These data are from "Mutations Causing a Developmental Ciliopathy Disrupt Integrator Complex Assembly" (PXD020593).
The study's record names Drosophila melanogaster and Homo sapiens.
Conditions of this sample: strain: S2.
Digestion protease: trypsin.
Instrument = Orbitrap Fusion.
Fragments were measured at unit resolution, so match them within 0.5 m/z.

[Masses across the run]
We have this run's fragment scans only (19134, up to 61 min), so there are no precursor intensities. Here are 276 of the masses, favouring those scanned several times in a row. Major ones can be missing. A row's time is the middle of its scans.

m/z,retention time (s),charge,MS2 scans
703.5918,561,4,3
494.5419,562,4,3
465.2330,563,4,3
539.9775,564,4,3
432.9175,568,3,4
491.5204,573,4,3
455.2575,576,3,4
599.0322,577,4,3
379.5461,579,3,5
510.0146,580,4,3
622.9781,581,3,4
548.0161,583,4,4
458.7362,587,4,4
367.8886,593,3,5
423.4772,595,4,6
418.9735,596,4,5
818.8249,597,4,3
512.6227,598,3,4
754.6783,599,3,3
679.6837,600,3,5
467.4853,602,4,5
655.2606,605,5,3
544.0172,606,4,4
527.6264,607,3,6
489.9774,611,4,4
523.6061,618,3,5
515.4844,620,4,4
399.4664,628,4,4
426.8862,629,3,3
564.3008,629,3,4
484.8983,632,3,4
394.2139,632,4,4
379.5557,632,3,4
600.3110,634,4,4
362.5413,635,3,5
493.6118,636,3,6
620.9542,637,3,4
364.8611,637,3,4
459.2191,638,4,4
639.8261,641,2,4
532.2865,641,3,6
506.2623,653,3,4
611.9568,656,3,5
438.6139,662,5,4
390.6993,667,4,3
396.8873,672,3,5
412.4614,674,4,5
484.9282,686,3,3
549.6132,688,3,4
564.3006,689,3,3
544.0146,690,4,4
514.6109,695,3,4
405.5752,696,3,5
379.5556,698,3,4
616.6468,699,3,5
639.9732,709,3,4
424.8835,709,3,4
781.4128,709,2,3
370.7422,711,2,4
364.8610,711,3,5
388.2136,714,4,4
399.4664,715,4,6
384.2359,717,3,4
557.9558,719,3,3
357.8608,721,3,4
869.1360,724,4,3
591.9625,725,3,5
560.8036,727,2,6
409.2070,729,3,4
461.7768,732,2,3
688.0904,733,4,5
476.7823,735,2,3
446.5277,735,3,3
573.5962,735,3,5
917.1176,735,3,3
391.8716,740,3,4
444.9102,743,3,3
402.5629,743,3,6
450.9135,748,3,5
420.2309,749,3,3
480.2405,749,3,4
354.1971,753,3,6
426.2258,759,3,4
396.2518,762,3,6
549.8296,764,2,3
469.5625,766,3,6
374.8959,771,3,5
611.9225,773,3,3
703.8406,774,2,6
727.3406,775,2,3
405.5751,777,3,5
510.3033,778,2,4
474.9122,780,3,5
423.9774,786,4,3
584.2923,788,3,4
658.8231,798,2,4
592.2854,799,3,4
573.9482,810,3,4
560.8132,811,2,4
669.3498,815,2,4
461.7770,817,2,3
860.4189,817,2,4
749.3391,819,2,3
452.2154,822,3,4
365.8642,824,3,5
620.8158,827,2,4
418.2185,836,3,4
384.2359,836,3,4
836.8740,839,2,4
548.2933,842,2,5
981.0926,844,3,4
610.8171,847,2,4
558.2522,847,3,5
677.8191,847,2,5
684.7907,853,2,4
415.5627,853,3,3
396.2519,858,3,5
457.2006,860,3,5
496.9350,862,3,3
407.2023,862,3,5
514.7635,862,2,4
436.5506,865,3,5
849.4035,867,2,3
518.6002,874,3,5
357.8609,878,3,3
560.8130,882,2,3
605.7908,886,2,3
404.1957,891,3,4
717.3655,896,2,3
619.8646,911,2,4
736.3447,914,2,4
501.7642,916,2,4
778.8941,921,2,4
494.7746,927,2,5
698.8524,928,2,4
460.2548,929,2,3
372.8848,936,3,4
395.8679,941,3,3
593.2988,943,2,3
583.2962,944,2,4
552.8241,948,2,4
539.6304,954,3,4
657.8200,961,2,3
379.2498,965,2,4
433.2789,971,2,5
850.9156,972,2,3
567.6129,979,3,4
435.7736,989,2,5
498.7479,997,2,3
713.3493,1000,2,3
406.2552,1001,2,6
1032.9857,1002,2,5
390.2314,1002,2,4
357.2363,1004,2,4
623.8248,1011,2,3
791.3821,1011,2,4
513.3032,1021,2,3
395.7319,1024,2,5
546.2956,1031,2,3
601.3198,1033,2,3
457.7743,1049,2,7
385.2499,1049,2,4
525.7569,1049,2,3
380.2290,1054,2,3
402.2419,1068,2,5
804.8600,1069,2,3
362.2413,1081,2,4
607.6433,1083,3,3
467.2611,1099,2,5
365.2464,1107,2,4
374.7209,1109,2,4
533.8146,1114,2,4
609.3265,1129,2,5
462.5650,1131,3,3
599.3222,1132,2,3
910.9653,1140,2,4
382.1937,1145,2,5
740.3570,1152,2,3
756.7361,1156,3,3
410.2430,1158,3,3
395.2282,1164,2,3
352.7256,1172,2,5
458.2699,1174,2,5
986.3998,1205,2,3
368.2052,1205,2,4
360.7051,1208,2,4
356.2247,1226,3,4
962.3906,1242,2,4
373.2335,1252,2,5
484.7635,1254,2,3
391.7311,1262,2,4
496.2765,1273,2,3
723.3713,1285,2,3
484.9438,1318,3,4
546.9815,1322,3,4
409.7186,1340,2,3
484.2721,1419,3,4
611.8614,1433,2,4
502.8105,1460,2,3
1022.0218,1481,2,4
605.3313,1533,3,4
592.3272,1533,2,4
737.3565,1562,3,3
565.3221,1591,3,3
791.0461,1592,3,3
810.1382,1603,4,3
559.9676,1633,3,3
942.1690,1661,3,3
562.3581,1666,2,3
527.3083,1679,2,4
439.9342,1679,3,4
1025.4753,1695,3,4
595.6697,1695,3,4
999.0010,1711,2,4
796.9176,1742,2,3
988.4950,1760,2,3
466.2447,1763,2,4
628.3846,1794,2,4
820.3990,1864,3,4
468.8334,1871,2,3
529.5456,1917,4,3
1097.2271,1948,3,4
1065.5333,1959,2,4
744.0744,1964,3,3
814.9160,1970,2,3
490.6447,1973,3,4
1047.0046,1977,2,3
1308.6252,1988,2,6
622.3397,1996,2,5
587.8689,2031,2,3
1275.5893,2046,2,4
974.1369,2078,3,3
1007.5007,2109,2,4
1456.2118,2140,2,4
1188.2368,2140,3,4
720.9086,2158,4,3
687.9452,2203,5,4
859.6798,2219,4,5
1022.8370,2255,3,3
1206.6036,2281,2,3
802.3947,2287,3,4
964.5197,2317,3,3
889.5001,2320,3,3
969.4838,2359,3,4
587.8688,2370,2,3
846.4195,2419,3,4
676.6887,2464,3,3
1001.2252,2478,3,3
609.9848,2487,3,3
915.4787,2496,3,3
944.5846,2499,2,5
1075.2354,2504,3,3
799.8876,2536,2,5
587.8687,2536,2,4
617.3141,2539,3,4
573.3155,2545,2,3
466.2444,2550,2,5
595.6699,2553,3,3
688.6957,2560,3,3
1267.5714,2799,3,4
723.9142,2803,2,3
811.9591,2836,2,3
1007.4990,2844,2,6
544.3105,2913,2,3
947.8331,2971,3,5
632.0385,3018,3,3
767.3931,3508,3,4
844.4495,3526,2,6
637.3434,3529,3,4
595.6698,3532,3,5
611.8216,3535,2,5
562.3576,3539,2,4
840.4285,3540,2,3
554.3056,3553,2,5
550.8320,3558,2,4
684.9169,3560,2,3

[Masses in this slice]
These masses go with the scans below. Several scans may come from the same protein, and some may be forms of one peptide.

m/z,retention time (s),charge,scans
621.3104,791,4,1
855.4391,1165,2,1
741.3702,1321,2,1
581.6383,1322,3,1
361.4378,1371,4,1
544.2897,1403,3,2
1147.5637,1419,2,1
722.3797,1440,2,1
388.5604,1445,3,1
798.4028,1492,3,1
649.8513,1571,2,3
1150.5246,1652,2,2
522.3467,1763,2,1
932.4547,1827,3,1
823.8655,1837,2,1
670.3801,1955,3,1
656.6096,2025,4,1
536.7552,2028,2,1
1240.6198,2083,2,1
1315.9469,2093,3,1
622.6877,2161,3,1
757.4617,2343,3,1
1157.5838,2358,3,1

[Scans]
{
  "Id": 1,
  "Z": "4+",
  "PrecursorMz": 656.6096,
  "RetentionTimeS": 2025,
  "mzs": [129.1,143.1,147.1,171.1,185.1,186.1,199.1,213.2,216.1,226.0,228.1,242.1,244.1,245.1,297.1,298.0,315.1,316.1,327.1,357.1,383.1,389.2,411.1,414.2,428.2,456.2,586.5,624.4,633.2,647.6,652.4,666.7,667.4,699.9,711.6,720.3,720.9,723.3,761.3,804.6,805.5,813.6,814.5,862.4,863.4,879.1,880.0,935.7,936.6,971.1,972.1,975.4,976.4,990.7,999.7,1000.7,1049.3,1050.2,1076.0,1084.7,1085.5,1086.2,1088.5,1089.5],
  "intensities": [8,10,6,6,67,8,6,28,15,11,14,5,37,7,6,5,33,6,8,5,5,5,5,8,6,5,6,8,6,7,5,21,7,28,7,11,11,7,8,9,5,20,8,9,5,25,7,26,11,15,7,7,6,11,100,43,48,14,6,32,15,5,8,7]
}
Interpreted peaks: y1 at 147.1; y3 at 389.2; y5 at 633.2; y6 at 761.3; y7 at 862.4; y8 at 975.4; y9 at 1088.5; y12^2+ at 720.3; y13^2+ at 813.6; y14^2+ at 879.1; y15^2+ at 935.7; y16^2+ at 971.1; y17^2+ at 999.7; y17^3+ at 666.7; y18^2+ at 1049.3; y18^3+ at 699.9; y19^2+ at 1084.7; b2 at 213.2; b3 at 327.1; b4 at 456.2; y1-H2O at 129.1; y17-H2O^2+ at 990.7; a2 at 185.1; y21^3+ or y13-H2O^2+ at 804.6; y7 iso1 at 863.4; y8 iso1 at 976.4
Best candidate: VLNEAVGALMWHTIILTKEDLEK
Certainty: 0.99
From: C-terminal-binding protein (CtBP, O46036)

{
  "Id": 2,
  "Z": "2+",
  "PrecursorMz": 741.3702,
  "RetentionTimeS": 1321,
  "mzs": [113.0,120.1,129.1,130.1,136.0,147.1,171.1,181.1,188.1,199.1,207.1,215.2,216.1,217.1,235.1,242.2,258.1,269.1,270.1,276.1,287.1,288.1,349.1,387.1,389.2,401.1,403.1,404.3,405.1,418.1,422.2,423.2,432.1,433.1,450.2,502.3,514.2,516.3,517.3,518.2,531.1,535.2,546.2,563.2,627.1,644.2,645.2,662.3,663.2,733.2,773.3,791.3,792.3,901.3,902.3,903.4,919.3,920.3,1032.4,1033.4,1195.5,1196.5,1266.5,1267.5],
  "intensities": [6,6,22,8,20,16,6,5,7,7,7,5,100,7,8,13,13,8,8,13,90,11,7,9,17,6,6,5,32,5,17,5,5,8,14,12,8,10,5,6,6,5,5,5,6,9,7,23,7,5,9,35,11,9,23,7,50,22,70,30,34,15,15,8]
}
Interpreted peaks: y1 at 147.1; y2 at 276.1; y3 at 389.2; y4 at 502.3; y5 at 662.3; y6 at 791.3; y7 at 919.3; y8 at 1032.4; y9 at 1195.5; y10 at 1266.5; b2 at 216.1; b3 at 287.1; b4 at 450.2; b5 at 563.2; y1-H2O at 129.1; y2-H2O at 258.1; y5-H2O at 644.2; y6-H2O at 773.3; y6-H2O^2+ at 387.1; y7-H2O at 901.3; y7-NH3 at 902.3; b2-NH3 at 199.1; b3-H2O at 269.1; b4-H2O at 432.1; b4-NH3 at 433.1; b5-NH3 at 546.2; a2 at 188.1; a4 at 422.2; a5 at 535.2; Imm-Y at 136.0; y5 iso1 at 663.2; y6 iso1 at 792.3; y7-NH3 iso1 at 903.4; y7 iso1 at 920.3; y8 iso1 at 1033.4; y9 iso1 at 1196.5; y10 iso1 at 1267.5
Best candidate: TNAYLQEC(cam)LLEK
Certainty: 0.99
From: QKR58E-1 (qkr58E-1, O44435)

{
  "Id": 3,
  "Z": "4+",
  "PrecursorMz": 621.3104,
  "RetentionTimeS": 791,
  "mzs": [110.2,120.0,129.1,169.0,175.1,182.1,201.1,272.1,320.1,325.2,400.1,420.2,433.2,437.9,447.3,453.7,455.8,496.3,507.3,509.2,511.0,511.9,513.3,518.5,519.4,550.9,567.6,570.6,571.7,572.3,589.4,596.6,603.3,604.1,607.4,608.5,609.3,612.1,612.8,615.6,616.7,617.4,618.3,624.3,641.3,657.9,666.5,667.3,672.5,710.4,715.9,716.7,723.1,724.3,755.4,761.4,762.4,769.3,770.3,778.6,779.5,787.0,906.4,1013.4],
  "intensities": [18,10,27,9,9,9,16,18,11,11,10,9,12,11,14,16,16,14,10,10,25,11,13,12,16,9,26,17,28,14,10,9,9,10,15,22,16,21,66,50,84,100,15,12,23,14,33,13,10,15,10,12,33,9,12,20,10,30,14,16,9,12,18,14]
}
Interpreted peaks: y1 at 175.1; y2 at 272.1; y3 at 400.1; y4 at 513.3; y5 at 641.3; y6 at 769.3; y7 at 906.4; y10^2+ at 615.6; y11^2+ at 666.5; y12^2+ at 723.1; y13^2+ at 787.0; y17^3+ at 672.5; b3^2+ at 169.0; b8^2+ at 455.8; y5-NH3 at 624.3; b3-NH3 at 320.1; parent-H2O^4+ at 616.7; y6 iso1 at 770.3
Best candidate: QAHMMSSHQLTPVQHQQLQPR
Certainty: 0.99
From: RE57643p (CG3361, Q494L8)

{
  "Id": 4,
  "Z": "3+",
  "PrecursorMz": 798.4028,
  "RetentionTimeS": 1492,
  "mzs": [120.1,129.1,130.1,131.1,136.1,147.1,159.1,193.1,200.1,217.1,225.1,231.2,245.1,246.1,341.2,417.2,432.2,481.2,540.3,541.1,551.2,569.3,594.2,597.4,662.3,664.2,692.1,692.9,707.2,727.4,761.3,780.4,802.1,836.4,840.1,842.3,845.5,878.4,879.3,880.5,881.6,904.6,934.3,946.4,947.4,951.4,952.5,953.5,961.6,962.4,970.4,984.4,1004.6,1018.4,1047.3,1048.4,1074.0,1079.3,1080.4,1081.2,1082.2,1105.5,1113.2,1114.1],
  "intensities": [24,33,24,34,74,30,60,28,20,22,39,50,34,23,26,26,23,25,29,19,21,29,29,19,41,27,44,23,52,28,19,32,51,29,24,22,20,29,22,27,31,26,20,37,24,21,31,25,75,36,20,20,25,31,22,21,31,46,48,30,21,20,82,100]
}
Interpreted peaks: y2 at 231.2; b2 at 225.1; b4 at 481.2; b5 at 594.2; b6 at 707.2; b7 at 836.4; b8 at 951.4; b9 at 1080.4; b10^2+ at 597.4; b15^2+ at 840.1; b16^2+ at 904.6; b17^2+ at 961.6; b18^2+ at 1018.4; y3-H2O at 341.2; y5-NH3 at 569.3; b8-NH3 at 934.3; b9 iso1 at 1081.2
Best candidate: SHQQLLEDELGGENKENIQLV
Certainty: 0.99
From: Protein nessun dorma (nesd, Q9VIP0)

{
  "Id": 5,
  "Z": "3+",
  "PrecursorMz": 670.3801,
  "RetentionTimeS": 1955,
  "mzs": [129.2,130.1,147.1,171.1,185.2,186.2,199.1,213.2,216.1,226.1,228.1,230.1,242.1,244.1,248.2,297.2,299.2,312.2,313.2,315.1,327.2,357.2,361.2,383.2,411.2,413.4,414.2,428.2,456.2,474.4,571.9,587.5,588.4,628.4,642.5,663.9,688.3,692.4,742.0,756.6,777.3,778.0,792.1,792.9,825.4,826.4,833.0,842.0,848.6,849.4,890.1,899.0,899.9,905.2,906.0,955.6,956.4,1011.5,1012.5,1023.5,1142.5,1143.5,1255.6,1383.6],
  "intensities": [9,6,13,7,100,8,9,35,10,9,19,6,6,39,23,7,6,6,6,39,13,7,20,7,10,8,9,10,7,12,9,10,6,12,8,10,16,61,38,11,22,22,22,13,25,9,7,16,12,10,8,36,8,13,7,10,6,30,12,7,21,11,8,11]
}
Against scan 1, this peptide measures about 614.29 Da lighter. Shared peaks include that scan's b2, b3, b4 and y1. Shifted by that mass, divided by the ion's charge: scan 1's y7 to 248.2 (y2 here), y8 to 361.2 (y3 here), y9 to 474.4 (y4 here), y14^2+ to 571.9 (y9^2+ here), y15^2+ to 628.4 (y10^2+ here).
Interpreted peaks: y1 at 147.1; y2 at 248.2; y3 at 361.2; y4 at 474.4; y5 at 587.5; y6 at 688.3; y7 at 825.4; y8 at 1011.5; y9 at 1142.5; y9^2+ at 571.9; y10 at 1255.6; y10^2+ at 628.4; y11^2+ at 663.9; y12 at 1383.6; y12^2+ at 692.4; y13^2+ at 742.0; y14^2+ at 777.3; y15^2+ at 842.0; y16^2+ at 899.0; y17^2+ at 955.6; b2 at 213.2; b3 at 327.2; b4 at 456.2; y1-H2O at 129.2; y2-H2O at 230.1; y15-H2O^2+ at 833.0; y16-H2O^2+ at 890.1; a2 at 185.2; a3 at 299.2; a4 at 428.2; y7 iso1 at 826.4; y8 iso1 at 1012.5; y9 iso1 at 1143.5
Best candidate: VLNEAVGALMWHTIILTK
Certainty: 0.99
From: C-terminal-binding protein (CtBP, O46036)

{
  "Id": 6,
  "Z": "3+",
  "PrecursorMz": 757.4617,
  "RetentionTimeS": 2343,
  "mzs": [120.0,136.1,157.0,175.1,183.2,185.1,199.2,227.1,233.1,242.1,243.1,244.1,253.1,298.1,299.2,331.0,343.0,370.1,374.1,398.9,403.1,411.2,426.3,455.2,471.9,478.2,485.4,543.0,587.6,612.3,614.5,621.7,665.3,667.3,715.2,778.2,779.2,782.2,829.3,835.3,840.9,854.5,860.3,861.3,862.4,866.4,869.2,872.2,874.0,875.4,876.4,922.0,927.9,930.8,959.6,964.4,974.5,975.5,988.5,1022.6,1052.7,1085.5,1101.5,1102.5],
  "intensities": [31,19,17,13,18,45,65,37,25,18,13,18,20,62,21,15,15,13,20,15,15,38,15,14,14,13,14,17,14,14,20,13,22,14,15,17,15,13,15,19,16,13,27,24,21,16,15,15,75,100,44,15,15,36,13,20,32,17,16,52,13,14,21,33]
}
Interpreted peaks: y1 at 175.1; y5 at 665.3; y7 at 875.4; y8 at 988.5; y14^2+ at 874.0; y15^2+ at 930.8; y17^2+ at 1022.6; b2 at 227.1; b3 at 298.1; b4 at 411.2; b15^2+ at 869.2; y1-H2O at 157.0; a2 at 199.2; Imm-F at 120.0; Imm-Y at 136.1; y7 iso1 at 876.4
Best candidate: IIAILPYIKQEIPIMIVFR
Certainty: 0.99
From: DNA-directed RNA polymerase II subunit RPB2 (Polr2B, P08266)

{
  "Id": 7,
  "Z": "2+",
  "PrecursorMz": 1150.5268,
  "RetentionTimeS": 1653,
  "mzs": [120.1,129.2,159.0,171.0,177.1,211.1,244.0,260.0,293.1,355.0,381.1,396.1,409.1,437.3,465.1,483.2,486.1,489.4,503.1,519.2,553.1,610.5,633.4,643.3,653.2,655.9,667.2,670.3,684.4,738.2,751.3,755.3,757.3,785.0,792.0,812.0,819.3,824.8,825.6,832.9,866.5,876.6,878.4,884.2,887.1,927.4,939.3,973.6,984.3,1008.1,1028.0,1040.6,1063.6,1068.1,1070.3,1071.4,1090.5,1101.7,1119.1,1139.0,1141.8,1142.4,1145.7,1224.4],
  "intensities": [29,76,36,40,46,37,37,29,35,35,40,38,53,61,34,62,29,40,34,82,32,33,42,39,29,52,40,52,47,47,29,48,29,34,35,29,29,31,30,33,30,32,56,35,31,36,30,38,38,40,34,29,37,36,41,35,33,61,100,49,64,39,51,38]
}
Interpreted peaks: y4 at 519.2; y6 at 755.3; y7 at 884.2; y9 at 1070.3; b4 at 409.1; y7-H2O at 866.5; b3-H2O at 244.0; a2 at 177.1; parent-H2O^2+ at 1141.8; Imm-F at 120.1; y9 iso1 at 1071.4
Best candidate: GFGFLSFEEESSVEHVTNER
Certainty: 0.90
From: Heterogeneous nuclear ribonucleoprotein 27C (Hrb27C, P48809)

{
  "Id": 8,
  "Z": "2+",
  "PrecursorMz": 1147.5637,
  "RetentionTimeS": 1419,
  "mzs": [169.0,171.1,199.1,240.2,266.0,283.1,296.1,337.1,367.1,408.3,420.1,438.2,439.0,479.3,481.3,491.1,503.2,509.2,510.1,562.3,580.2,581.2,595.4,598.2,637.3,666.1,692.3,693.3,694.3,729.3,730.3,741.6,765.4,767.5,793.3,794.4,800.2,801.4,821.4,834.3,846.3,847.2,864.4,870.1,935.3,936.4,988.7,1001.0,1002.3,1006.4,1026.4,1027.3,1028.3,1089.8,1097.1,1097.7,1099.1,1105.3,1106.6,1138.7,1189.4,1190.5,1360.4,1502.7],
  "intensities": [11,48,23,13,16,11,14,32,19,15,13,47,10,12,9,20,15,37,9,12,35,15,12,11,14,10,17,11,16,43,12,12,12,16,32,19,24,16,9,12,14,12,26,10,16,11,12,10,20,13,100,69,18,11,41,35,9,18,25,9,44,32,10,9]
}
Interpreted peaks: y4 at 503.2; y6 at 729.3; y7 at 800.2; y9 at 1026.4; y10 at 1189.4; y23^2+ at 1097.1; b2 at 199.1; b3 at 296.1; b4 at 367.1; b5 at 438.2; b6 at 509.2; b7 at 580.2; b8 at 637.3; b9 at 694.3; b10 at 793.3; b11 at 864.4; b12 at 935.3; b13 at 1006.4; b5-H2O at 420.1; b6-H2O at 491.1; b7-H2O at 562.3; b11-H2O at 846.3; a2 at 171.1; a6 at 481.3; a10 at 765.4; parent-H2O^2+ at 1138.7; b5 iso1 at 439.0; b6 iso1 at 510.1; b7 iso1 at 581.2; y6 iso1 at 730.3; b10 iso1 at 794.4; b12 iso1 at 936.4; y9 iso1 at 1027.3; y10 iso1 at 1190.5
Best candidate: TPPAAAAGGVAAAVYPEAPEC(cam)ARP
Certainty: 0.99
From: a variant or close relative of C-terminal-binding protein (CtBP, O46036)

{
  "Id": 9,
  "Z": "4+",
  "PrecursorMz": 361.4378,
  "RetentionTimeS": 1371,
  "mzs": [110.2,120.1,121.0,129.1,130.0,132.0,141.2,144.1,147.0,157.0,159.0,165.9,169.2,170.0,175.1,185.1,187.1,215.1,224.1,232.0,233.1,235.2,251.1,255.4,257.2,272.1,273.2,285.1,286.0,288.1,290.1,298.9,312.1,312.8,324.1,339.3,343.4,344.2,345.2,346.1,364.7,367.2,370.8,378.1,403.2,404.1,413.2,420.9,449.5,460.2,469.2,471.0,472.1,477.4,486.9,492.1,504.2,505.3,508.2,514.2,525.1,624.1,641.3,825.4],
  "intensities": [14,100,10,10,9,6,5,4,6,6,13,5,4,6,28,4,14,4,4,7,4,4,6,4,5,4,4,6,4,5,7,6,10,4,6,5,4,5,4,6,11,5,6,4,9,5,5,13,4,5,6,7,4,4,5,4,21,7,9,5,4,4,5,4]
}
Interpreted peaks: y1 at 175.1; y2 at 290.1; y3 at 403.2; y4 at 504.2; y5 at 641.3; y7 at 825.4; y7^2+ at 413.2; y1-H2O at 157.0; y2-H2O at 272.1; y5-H2O^2+ at 312.1; Imm-H at 110.2; Imm-F at 120.1; Imm-W at 159.0; y4 iso1 at 505.3
Best candidate: FWHFALHTLDR
Certainty: 0.98
From: E3 SUMO-protein ligase RanBP2 (Nup358, A0A0B4K7J2)

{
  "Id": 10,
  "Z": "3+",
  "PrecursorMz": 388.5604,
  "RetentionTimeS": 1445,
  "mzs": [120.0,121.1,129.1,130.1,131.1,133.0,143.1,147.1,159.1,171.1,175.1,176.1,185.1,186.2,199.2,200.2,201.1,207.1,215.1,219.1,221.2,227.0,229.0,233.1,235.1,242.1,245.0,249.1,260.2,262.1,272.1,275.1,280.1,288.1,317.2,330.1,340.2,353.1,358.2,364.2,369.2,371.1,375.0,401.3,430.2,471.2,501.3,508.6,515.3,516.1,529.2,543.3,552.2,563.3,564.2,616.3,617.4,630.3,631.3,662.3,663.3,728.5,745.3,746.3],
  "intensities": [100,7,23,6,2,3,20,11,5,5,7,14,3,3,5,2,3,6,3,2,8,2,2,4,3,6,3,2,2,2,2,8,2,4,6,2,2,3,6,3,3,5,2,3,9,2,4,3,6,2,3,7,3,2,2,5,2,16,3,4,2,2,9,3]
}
Interpreted peaks: y1 at 147.1; y2 at 275.1; y4 at 501.3; y5 at 616.3; y6 at 745.3; y7^2+ at 430.2; y1-H2O at 129.1; Imm-F at 120.0; y5 iso1 at 617.4; y6 iso1 at 746.3
Best candidate: FTGLEDLLKK
Certainty: 0.99
From: E3 SUMO-protein ligase RanBP2 (Nup358, A0A0B4K7J2)

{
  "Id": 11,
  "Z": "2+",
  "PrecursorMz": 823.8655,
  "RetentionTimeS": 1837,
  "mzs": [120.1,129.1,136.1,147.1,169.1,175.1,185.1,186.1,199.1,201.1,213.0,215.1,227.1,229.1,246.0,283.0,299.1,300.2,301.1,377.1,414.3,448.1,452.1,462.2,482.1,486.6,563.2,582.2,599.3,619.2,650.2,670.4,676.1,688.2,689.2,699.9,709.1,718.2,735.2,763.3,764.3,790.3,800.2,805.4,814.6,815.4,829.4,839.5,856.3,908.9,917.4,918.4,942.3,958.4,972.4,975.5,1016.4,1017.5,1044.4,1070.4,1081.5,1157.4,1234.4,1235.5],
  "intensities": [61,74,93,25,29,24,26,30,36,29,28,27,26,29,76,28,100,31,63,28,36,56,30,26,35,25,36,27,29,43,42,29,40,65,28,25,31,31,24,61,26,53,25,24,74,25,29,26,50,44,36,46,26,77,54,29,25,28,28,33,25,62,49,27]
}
Interpreted peaks: y1 at 147.1; y6 at 709.1; y7 at 856.3; y9 at 1070.4; y10 at 1157.4; b3 at 246.0; b4 at 377.1; y1-H2O at 129.1; a5 or y4-H2O at 462.2; parent-H2O^2+ at 814.6; Imm-F at 120.1
Best candidate: GMGMISTLFNDDSMK
Certainty: 0.99
From: Amidophosphoribosyltransferase (Prat, Q27601)

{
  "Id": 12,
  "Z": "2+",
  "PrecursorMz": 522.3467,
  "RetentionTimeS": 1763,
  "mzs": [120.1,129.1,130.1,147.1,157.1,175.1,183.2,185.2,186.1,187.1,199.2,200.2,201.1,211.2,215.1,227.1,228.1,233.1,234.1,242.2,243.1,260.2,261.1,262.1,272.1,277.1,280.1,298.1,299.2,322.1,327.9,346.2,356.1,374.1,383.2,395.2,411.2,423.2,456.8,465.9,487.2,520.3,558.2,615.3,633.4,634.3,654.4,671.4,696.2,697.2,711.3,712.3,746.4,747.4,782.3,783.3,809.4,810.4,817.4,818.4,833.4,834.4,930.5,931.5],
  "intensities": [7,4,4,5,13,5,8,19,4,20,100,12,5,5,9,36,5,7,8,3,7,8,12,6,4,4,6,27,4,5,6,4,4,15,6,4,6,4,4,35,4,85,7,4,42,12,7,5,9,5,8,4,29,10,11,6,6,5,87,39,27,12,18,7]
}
Against scan 6, the neutral mass is about 1226.68 Da lighter. The peaks in common include scan 6's b2, b3 and b4. Moved by the same mass, divided by the ion's charge: that scan's y14^2+ to 261.1 (y4^2+ here).
Interpreted peaks: y1 at 147.1; y2 at 260.2; y3 at 423.2; y4 at 520.3; y4^2+ at 261.1; y5 at 633.4; y6 at 746.4; y6^2+ at 374.1; y7 at 817.4; y8 at 930.5; y8^2+ at 465.9; b2 at 227.1; b3 at 298.1; b4 at 411.2; y1-H2O at 129.1; y1-NH3 at 130.1; y2-H2O at 242.2; y2-NH3 at 243.1; y5-H2O at 615.3; b3-H2O at 280.1; a2 at 199.2; a4 at 383.2; y5 iso1 at 634.3; y6 iso1 at 747.4; y7 iso1 at 818.4; y8 iso1 at 931.5
Best candidate: IIAILPYIK
Certainty: 0.99
From: DNA-directed RNA polymerase II subunit RPB2 (Polr2B, P08266)

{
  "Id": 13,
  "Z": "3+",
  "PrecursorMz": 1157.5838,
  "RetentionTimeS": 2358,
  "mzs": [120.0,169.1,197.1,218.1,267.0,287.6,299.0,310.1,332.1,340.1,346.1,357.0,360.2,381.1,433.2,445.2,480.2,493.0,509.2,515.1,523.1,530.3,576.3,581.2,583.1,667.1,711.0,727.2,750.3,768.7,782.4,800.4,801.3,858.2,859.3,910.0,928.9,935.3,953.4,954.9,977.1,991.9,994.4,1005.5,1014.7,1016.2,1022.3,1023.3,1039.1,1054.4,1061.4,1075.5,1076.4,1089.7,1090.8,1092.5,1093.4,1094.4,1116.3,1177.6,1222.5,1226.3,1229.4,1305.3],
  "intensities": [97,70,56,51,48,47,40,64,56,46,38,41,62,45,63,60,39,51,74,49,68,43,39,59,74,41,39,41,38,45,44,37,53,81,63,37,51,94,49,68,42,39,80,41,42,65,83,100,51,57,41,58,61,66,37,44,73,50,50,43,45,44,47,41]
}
Interpreted peaks: y2 at 218.1; y3 at 346.1; y4 at 433.2; y7 at 750.3; y9 at 935.3; y10 at 1022.3; y11 at 1093.4; y12 at 1222.5; y16^2+ at 782.4; b9 at 1061.4; b17^2+ at 954.9; b19^2+ at 1054.4; b20^2+ at 1089.7; a2 at 267.0; Imm-F at 120.0; y11 iso1 at 1094.4
Best candidate: FFALKPLEDFFTAAPVLAQAAEASGQSTESQAK
Certainty: 0.90
From: ATP-dependent RNA helicase DDX54 (CG6994, Q8SY39)

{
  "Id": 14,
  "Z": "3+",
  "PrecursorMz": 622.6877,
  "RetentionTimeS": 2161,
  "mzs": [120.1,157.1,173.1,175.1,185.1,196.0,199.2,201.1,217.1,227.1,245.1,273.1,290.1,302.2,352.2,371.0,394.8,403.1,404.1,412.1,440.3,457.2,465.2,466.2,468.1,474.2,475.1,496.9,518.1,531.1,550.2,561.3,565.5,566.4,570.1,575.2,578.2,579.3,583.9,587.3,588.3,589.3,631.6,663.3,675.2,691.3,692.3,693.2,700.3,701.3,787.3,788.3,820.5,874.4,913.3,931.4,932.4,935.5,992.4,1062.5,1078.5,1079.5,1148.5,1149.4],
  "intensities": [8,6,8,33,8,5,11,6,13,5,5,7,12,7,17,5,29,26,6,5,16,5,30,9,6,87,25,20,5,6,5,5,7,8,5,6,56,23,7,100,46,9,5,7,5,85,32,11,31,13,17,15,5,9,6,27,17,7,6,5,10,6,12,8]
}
Interpreted peaks: y1 at 175.1; y2 at 290.1; y3 at 403.1; y4 at 474.2; y5 at 587.3; y6 at 700.3; y7 at 787.3; y8 at 874.4; y9 at 931.4; y10 at 1078.5; b3 at 352.2; b4 at 465.2; b5 at 578.2; b6 at 691.3; b7^2+ at 394.8; b8 at 935.5; b8^2+ at 468.1; b9 at 992.4; b9^2+ at 496.9; b11^2+ at 583.9; y1-H2O at 157.1; y2-NH3 at 273.1; b11-H2O at 1148.5; a5 at 550.2; Imm-F at 120.1; y3 iso1 at 404.1; y4 iso1 at 475.1; b5 iso1 at 579.3; b6 iso1 at 692.3; y9 iso1 at 932.4; b11-H2O iso1 at 1149.4
Best candidate: DVHLLLPFGSSLIAIDR
Certainty: 0.99
From: SD06427p (CG9799, Q960D6)

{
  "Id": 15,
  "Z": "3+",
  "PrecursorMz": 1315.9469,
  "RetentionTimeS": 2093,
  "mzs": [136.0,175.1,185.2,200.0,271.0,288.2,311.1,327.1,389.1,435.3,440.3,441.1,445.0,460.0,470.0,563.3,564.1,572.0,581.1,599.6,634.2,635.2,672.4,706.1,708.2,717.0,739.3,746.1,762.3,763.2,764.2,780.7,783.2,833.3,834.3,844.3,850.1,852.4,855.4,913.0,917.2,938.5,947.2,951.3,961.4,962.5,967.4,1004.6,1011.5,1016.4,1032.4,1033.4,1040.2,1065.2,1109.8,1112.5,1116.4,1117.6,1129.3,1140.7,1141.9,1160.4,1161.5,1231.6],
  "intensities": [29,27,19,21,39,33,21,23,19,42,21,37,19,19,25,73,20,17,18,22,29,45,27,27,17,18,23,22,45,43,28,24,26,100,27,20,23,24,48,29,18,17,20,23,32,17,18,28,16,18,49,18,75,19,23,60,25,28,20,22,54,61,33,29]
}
Interpreted peaks: y1 at 175.1; y2 at 288.2; y3 at 435.3; y4 at 563.3; y5 at 634.2; y6 at 762.3; y7 at 833.3; y8 at 961.4; y9 at 1032.4; y10 at 1160.4; y11 at 1231.6; b3 at 389.1; b6 at 706.1; b8 at 850.1; b9 at 947.2; b15^2+ at 855.4; Imm-Y at 136.0; y4 iso1 at 564.1; y7 iso1 at 834.3; y8 iso1 at 962.5; y9 iso1 at 1033.4; y10 iso1 at 1161.5
Best candidate: FLQGPYGSPMFNQNQMYNYYAAQAQAQAQAQFLR via the M+1 peak
Certainty: 0.80
Other possibilities: something else (0.20)
From: E3 SUMO-protein ligase RanBP2 (Nup358, A0A0B4K7J2), if the peptide is right

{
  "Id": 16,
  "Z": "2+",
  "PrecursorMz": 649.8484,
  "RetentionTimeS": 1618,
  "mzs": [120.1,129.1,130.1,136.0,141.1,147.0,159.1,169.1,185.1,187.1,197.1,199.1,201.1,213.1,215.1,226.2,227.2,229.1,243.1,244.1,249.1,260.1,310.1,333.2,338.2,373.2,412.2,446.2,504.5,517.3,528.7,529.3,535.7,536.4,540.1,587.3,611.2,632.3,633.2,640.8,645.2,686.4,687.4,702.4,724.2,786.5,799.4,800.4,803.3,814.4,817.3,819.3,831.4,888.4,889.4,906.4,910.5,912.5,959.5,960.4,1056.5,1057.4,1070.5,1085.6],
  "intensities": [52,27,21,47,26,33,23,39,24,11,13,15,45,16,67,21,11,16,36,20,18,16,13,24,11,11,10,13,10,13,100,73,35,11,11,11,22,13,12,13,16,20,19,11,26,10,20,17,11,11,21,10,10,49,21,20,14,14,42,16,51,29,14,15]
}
Interpreted peaks: y1 at 147.0; y2 at 333.2; y3 at 446.2; y4 at 517.3; y5 at 645.2; y6 at 831.4; y7 at 888.4; y8 at 959.5; y9 at 1056.5; y9^2+ at 528.7; b2 at 243.1; y1-H2O at 129.1; y6-NH3 at 814.4; a2 at 215.1; parent-H2O^2+ at 640.8; Imm-W at 159.1; y7 iso1 at 889.4; y8 iso1 at 960.4; y9 iso1 at 1057.4
Best candidate: IEPAGWQAIWK
Certainty: 0.99
From: Protein nessun dorma (nesd, Q9VIP0)

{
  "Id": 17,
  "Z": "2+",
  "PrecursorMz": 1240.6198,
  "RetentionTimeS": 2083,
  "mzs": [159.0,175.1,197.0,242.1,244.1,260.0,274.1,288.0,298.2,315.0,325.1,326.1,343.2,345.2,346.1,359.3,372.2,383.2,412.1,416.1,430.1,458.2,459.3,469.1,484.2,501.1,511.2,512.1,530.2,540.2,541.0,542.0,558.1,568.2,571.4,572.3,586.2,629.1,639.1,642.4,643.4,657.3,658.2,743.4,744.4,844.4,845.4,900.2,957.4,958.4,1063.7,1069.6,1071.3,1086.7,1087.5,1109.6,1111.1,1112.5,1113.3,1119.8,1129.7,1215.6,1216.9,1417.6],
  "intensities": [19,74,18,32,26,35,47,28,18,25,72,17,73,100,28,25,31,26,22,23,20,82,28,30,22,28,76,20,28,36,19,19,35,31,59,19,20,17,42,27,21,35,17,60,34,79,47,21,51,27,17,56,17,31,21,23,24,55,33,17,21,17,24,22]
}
Interpreted peaks: y1 at 175.1; y2 at 274.1; y3 at 345.2; y4 at 458.2; y5 at 571.4; y6 at 642.4; y7 at 743.4; y8 at 844.4; y9 at 957.4; y10 at 1086.7; y11 at 1215.6; y13 at 1417.6; y19^2+ at 1069.6; b3 at 242.1; b4 at 343.2; b6 at 586.2; b7 at 657.3; y20-H2O^2+ at 1111.1; b4-H2O at 325.1; b5-H2O at 511.2; b6-H2O at 568.2; a5 at 501.1; Imm-W at 159.0; y4 iso1 at 459.3; b5-H2O iso1 at 512.1; y5 iso1 at 572.3; b7 iso1 at 658.2; y7 iso1 at 744.4; y8 iso1 at 845.4; y9 iso1 at 958.4; y10 iso1 at 1087.5
Best candidate: AAVTWGAQDYSDEELTTALLAVR
Certainty: 0.99
From: E3 SUMO-protein ligase RanBP2 (Nup358, A0A0B4K7J2)

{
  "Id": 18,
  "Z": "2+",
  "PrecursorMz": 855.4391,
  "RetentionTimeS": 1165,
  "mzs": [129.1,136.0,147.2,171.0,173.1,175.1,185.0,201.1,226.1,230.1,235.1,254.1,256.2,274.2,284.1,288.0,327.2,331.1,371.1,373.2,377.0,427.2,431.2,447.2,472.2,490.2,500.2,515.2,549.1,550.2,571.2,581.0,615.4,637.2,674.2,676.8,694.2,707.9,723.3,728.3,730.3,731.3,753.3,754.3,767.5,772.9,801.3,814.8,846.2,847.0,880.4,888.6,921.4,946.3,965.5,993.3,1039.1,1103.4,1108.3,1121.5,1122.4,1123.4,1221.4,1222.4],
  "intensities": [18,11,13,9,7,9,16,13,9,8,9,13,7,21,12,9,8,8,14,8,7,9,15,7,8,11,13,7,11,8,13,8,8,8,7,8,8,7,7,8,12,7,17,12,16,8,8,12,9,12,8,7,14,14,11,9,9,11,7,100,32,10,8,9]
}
Interpreted peaks: y1 at 147.2; y7 at 637.2; y8 at 694.2; y13 at 1121.5; b2 at 185.0; b3 at 256.2; b5 at 490.2; y1-H2O at 129.1; y13-H2O at 1103.4; b5-H2O at 472.2; b6-H2O at 571.2; parent-H2O^2+ at 846.2; y13 iso1 at 1122.4
Best candidate: LAASFVPAATSGSASGTSK
Certainty: 0.90
From: RNA polymerase II elongation factor Ell (Ell, Q9VW51)

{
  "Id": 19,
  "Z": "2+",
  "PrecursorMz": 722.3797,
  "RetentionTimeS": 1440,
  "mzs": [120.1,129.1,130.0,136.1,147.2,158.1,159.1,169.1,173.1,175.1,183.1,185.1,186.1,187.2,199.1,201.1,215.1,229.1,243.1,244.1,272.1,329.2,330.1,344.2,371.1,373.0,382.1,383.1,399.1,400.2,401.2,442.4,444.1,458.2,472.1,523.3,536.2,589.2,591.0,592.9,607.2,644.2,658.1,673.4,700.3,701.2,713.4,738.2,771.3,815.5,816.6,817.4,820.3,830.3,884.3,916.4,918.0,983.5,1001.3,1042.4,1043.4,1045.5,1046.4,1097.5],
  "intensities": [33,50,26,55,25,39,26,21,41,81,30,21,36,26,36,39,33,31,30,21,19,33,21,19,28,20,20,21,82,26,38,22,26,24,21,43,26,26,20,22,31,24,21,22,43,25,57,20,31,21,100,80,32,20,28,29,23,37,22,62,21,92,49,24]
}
Interpreted peaks: y1 at 175.1; y6 at 673.4; y7 at 820.3; y10 at 1045.5; y10^2+ at 523.3; b2 at 243.1; b3 at 399.1; b7 at 771.3; b8 at 884.3; b9 at 983.5; b10 at 1097.5; y4-NH3 at 444.1; b3-NH3 at 382.1; b5-NH3 at 536.2; a2 at 215.1; a3 at 371.1; parent-H2O^2+ at 713.4; Imm-F at 120.1; b3 iso1 at 400.2; y10 iso1 at 1046.4
Best candidate: (pyro)-QMRPGAFLVNTAR
Certainty: 0.99
From: C-terminal-binding protein (CtBP, O46036)

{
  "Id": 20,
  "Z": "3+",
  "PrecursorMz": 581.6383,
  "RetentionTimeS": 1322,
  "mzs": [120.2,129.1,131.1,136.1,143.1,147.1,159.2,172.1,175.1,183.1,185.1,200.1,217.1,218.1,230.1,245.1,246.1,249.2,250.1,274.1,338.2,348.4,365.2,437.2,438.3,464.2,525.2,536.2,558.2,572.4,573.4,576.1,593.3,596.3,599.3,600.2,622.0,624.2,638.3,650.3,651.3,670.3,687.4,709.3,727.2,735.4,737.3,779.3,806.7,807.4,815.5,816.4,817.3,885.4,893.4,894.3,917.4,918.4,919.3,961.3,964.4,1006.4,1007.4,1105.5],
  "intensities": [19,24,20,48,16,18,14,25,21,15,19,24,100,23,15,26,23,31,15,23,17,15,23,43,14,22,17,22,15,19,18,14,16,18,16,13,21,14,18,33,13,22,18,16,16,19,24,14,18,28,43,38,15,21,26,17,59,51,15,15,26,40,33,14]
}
Interpreted peaks: y1 at 175.1; y2 at 338.2; y3 at 437.2; y4 at 536.2; y5 at 650.3; y6 at 779.3; y7 at 893.4; y8 at 1006.4; y9 at 1105.5; y10^2+ at 622.0; y12^2+ at 735.4; y13^2+ at 815.5; b2 at 274.1; b5 at 638.3; b6 at 737.3; b8 at 964.4; a6 at 709.3; Imm-Y at 136.1; y3 iso1 at 438.3; y5 iso1 at 651.3; y7 iso1 at 894.3
Best candidate: IC(cam)LNHVLNENVVYR
Certainty: 0.99
From: E3 SUMO-protein ligase RanBP2 (Nup358, A0A0B4K7J2)

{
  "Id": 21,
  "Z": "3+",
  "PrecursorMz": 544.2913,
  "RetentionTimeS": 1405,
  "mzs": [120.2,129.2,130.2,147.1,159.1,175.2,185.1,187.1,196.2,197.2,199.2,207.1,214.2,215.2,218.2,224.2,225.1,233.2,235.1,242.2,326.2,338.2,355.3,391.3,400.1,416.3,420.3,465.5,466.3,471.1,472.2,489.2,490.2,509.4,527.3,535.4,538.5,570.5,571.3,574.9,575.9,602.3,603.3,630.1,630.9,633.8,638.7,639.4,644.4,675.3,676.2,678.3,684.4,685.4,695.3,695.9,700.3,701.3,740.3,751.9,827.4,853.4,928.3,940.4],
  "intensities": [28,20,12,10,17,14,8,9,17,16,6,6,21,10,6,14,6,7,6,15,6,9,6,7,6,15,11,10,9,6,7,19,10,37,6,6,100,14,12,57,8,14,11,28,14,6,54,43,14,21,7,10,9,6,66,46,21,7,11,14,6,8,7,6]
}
Interpreted peaks: y1 at 175.2; y6 at 675.3; y7^2+ at 416.3; y8^2+ at 509.4; y9^2+ at 574.9; y10^2+ at 638.7; y11^2+ at 695.3; y12^2+ at 751.9; b2 at 242.2; b3 at 355.3; b8^2+ at 527.3; b2-H2O at 224.2; a2 at 214.2; y6^2+ or b3-NH3 at 338.2; parent-H2O^3+ at 538.5; Imm-F at 120.2; Imm-W at 159.1; y6 iso1 at 676.2
Best candidate: QLIQMWRPQGAFR
Certainty: 0.99
From: E3 SUMO-protein ligase RanBP2 (Nup358, A0A0B4K7J2)

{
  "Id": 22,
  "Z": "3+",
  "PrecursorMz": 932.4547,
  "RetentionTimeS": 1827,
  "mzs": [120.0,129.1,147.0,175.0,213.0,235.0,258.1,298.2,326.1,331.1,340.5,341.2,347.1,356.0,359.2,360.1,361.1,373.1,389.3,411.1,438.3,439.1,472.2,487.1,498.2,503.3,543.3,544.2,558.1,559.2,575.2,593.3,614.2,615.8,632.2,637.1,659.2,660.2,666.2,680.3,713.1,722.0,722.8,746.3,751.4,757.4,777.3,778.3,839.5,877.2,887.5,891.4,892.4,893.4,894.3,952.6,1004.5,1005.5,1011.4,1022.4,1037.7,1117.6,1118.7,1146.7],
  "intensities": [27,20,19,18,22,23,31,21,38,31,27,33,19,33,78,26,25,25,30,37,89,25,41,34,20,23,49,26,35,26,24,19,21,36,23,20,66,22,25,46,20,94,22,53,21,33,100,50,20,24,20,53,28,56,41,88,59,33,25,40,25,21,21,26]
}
Interpreted peaks: y1 at 175.0; y3 at 359.2; y4 at 472.2; y5 at 543.3; y6 at 680.3; y6^2+ at 340.5; y7 at 777.3; y7^2+ at 389.3; y8 at 891.4; y9 at 1004.5; y10 at 1117.6; y11^2+ at 615.8; y13^2+ at 722.0; y14^2+ at 757.4; y19^2+ at 1037.7; y21^2+ at 1146.7; b2 at 258.1; b3 at 373.1; b5 at 575.2; b3-NH3 at 356.0; b4-NH3 at 487.1; b5-NH3 at 558.1; b16-H2O^2+ at 887.5; Imm-F at 120.0; y3 iso1 at 360.1; y7 iso1 at 778.3; y8 iso1 at 892.4; y9 iso1 at 1005.5
Best candidate: QEDMAFTC(cam)EGLAPDIIINPHAIPSR
Certainty: 0.99
From: DNA-directed RNA polymerase II subunit RPB2 (Polr2B, P08266)

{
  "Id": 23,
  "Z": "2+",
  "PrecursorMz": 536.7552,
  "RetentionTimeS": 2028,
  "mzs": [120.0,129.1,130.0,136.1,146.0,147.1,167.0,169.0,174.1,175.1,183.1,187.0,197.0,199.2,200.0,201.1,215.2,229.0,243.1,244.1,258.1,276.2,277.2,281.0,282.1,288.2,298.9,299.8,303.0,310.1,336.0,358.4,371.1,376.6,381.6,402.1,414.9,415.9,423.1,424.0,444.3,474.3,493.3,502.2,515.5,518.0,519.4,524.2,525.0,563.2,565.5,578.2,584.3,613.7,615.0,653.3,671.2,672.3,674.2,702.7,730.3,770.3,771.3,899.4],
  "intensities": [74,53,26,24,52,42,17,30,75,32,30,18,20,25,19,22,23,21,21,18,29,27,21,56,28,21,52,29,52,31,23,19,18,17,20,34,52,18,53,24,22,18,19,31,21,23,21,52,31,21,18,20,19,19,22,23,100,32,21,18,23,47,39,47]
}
Interpreted peaks: y1 at 147.1; y2 at 276.2; y3 at 423.1; y4 at 524.2; y5 at 671.2; y6 at 770.3; y7 at 899.4; b1 at 174.1; b2 at 303.0; b3 at 402.1; y1-H2O at 129.1; y2-H2O at 258.1; y5-H2O at 653.3; a1 at 146.0; Imm-F at 120.0; y5 iso1 at 672.3
Best candidate: (ac)-MEVFTFEK
Certainty: 0.99
From: Protein nessun dorma (nesd, Q9VIP0)

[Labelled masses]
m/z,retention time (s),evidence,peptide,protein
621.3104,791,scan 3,QAHMMSSHQLTPVQHQQLQPR,RE57643p (Q494L8)
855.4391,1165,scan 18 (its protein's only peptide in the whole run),LAASFVPAATSGSASGTSK,Ell (rests on one peptide)
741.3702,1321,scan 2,TNAYLQEC(cam)LLEK,qkr58E-1
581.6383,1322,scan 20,IC(cam)LNHVLNENVVYR,Nup358
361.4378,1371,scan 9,FWHFALHTLDR,Nup358
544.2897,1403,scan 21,QLIQMWRPQGAFR,Nup358
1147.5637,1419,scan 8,TPPAAAAGGVAAAVYPEAPEC(cam)ARP,a variant or close relative of CtBP
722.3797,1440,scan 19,(pyro)-QMRPGAFLVNTAR,CtBP
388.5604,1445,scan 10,FTGLEDLLKK,Nup358
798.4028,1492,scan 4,SHQQLLEDELGGENKENIQLV,nesd
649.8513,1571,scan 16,IEPAGWQAIWK,nesd
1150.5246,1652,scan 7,GFGFLSFEEESSVEHVTNER,Hrb27C
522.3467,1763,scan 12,IIAILPYIK,Polr2B
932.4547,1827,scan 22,QEDMAFTC(cam)EGLAPDIIINPHAIPSR,Polr2B
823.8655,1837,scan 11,GMGMISTLFNDDSMK,Prat
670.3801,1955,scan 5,VLNEAVGALMWHTIILTK,CtBP
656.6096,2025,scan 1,VLNEAVGALMWHTIILTKEDLEK,CtBP
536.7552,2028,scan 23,(ac)-MEVFTFEK,nesd
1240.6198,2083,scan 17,AAVTWGAQDYSDEELTTALLAVR,Nup358
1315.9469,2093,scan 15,FLQGPYGSPMFNQNQMYNYYAAQAQAQAQAQFLR via the M+1 peak (uncertain),"Nup358, if the peptide is right"
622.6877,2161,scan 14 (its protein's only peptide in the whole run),DVHLLLPFGSSLIAIDR,SD06427p (Q960D6) (rests on one peptide)
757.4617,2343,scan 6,IIAILPYIKQEIPIMIVFR,Polr2B
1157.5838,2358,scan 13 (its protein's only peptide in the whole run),FFALKPLEDFFTAAPVLAQAAEASGQSTESQAK,ATP-dependent RNA helicase DDX54 (Q8SY39) (rests on one peptide)

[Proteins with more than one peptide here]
- Scans 1, 5, 8 and 19: 4 peptides of C-terminal-binding protein (CtBP, O46036) or of its close relatives.
- Scans 4, 16 and 23: 3 peptides of Protein nessun dorma (nesd, Q9VIP0). These scans cover residues 1-8, 45-55 and 582-602 of its 602 residues.
- Scans 6, 12 and 22: 3 peptides of DNA-directed RNA polymerase II subunit RPB2 (Polr2B, P08266). These scans cover residues 257-275 and 953-977 of its 1176 residues.
- Scans 9, 10, 17, 20 and 21: 5 peptides of E3 SUMO-protein ligase RanBP2 (Nup358, A0A0B4K7J2). These scans cover residues 242-252, 365-377, 895-904, 1697-1719 and 2088-2101 of its 2718 residues. Scan 15 may belong here too.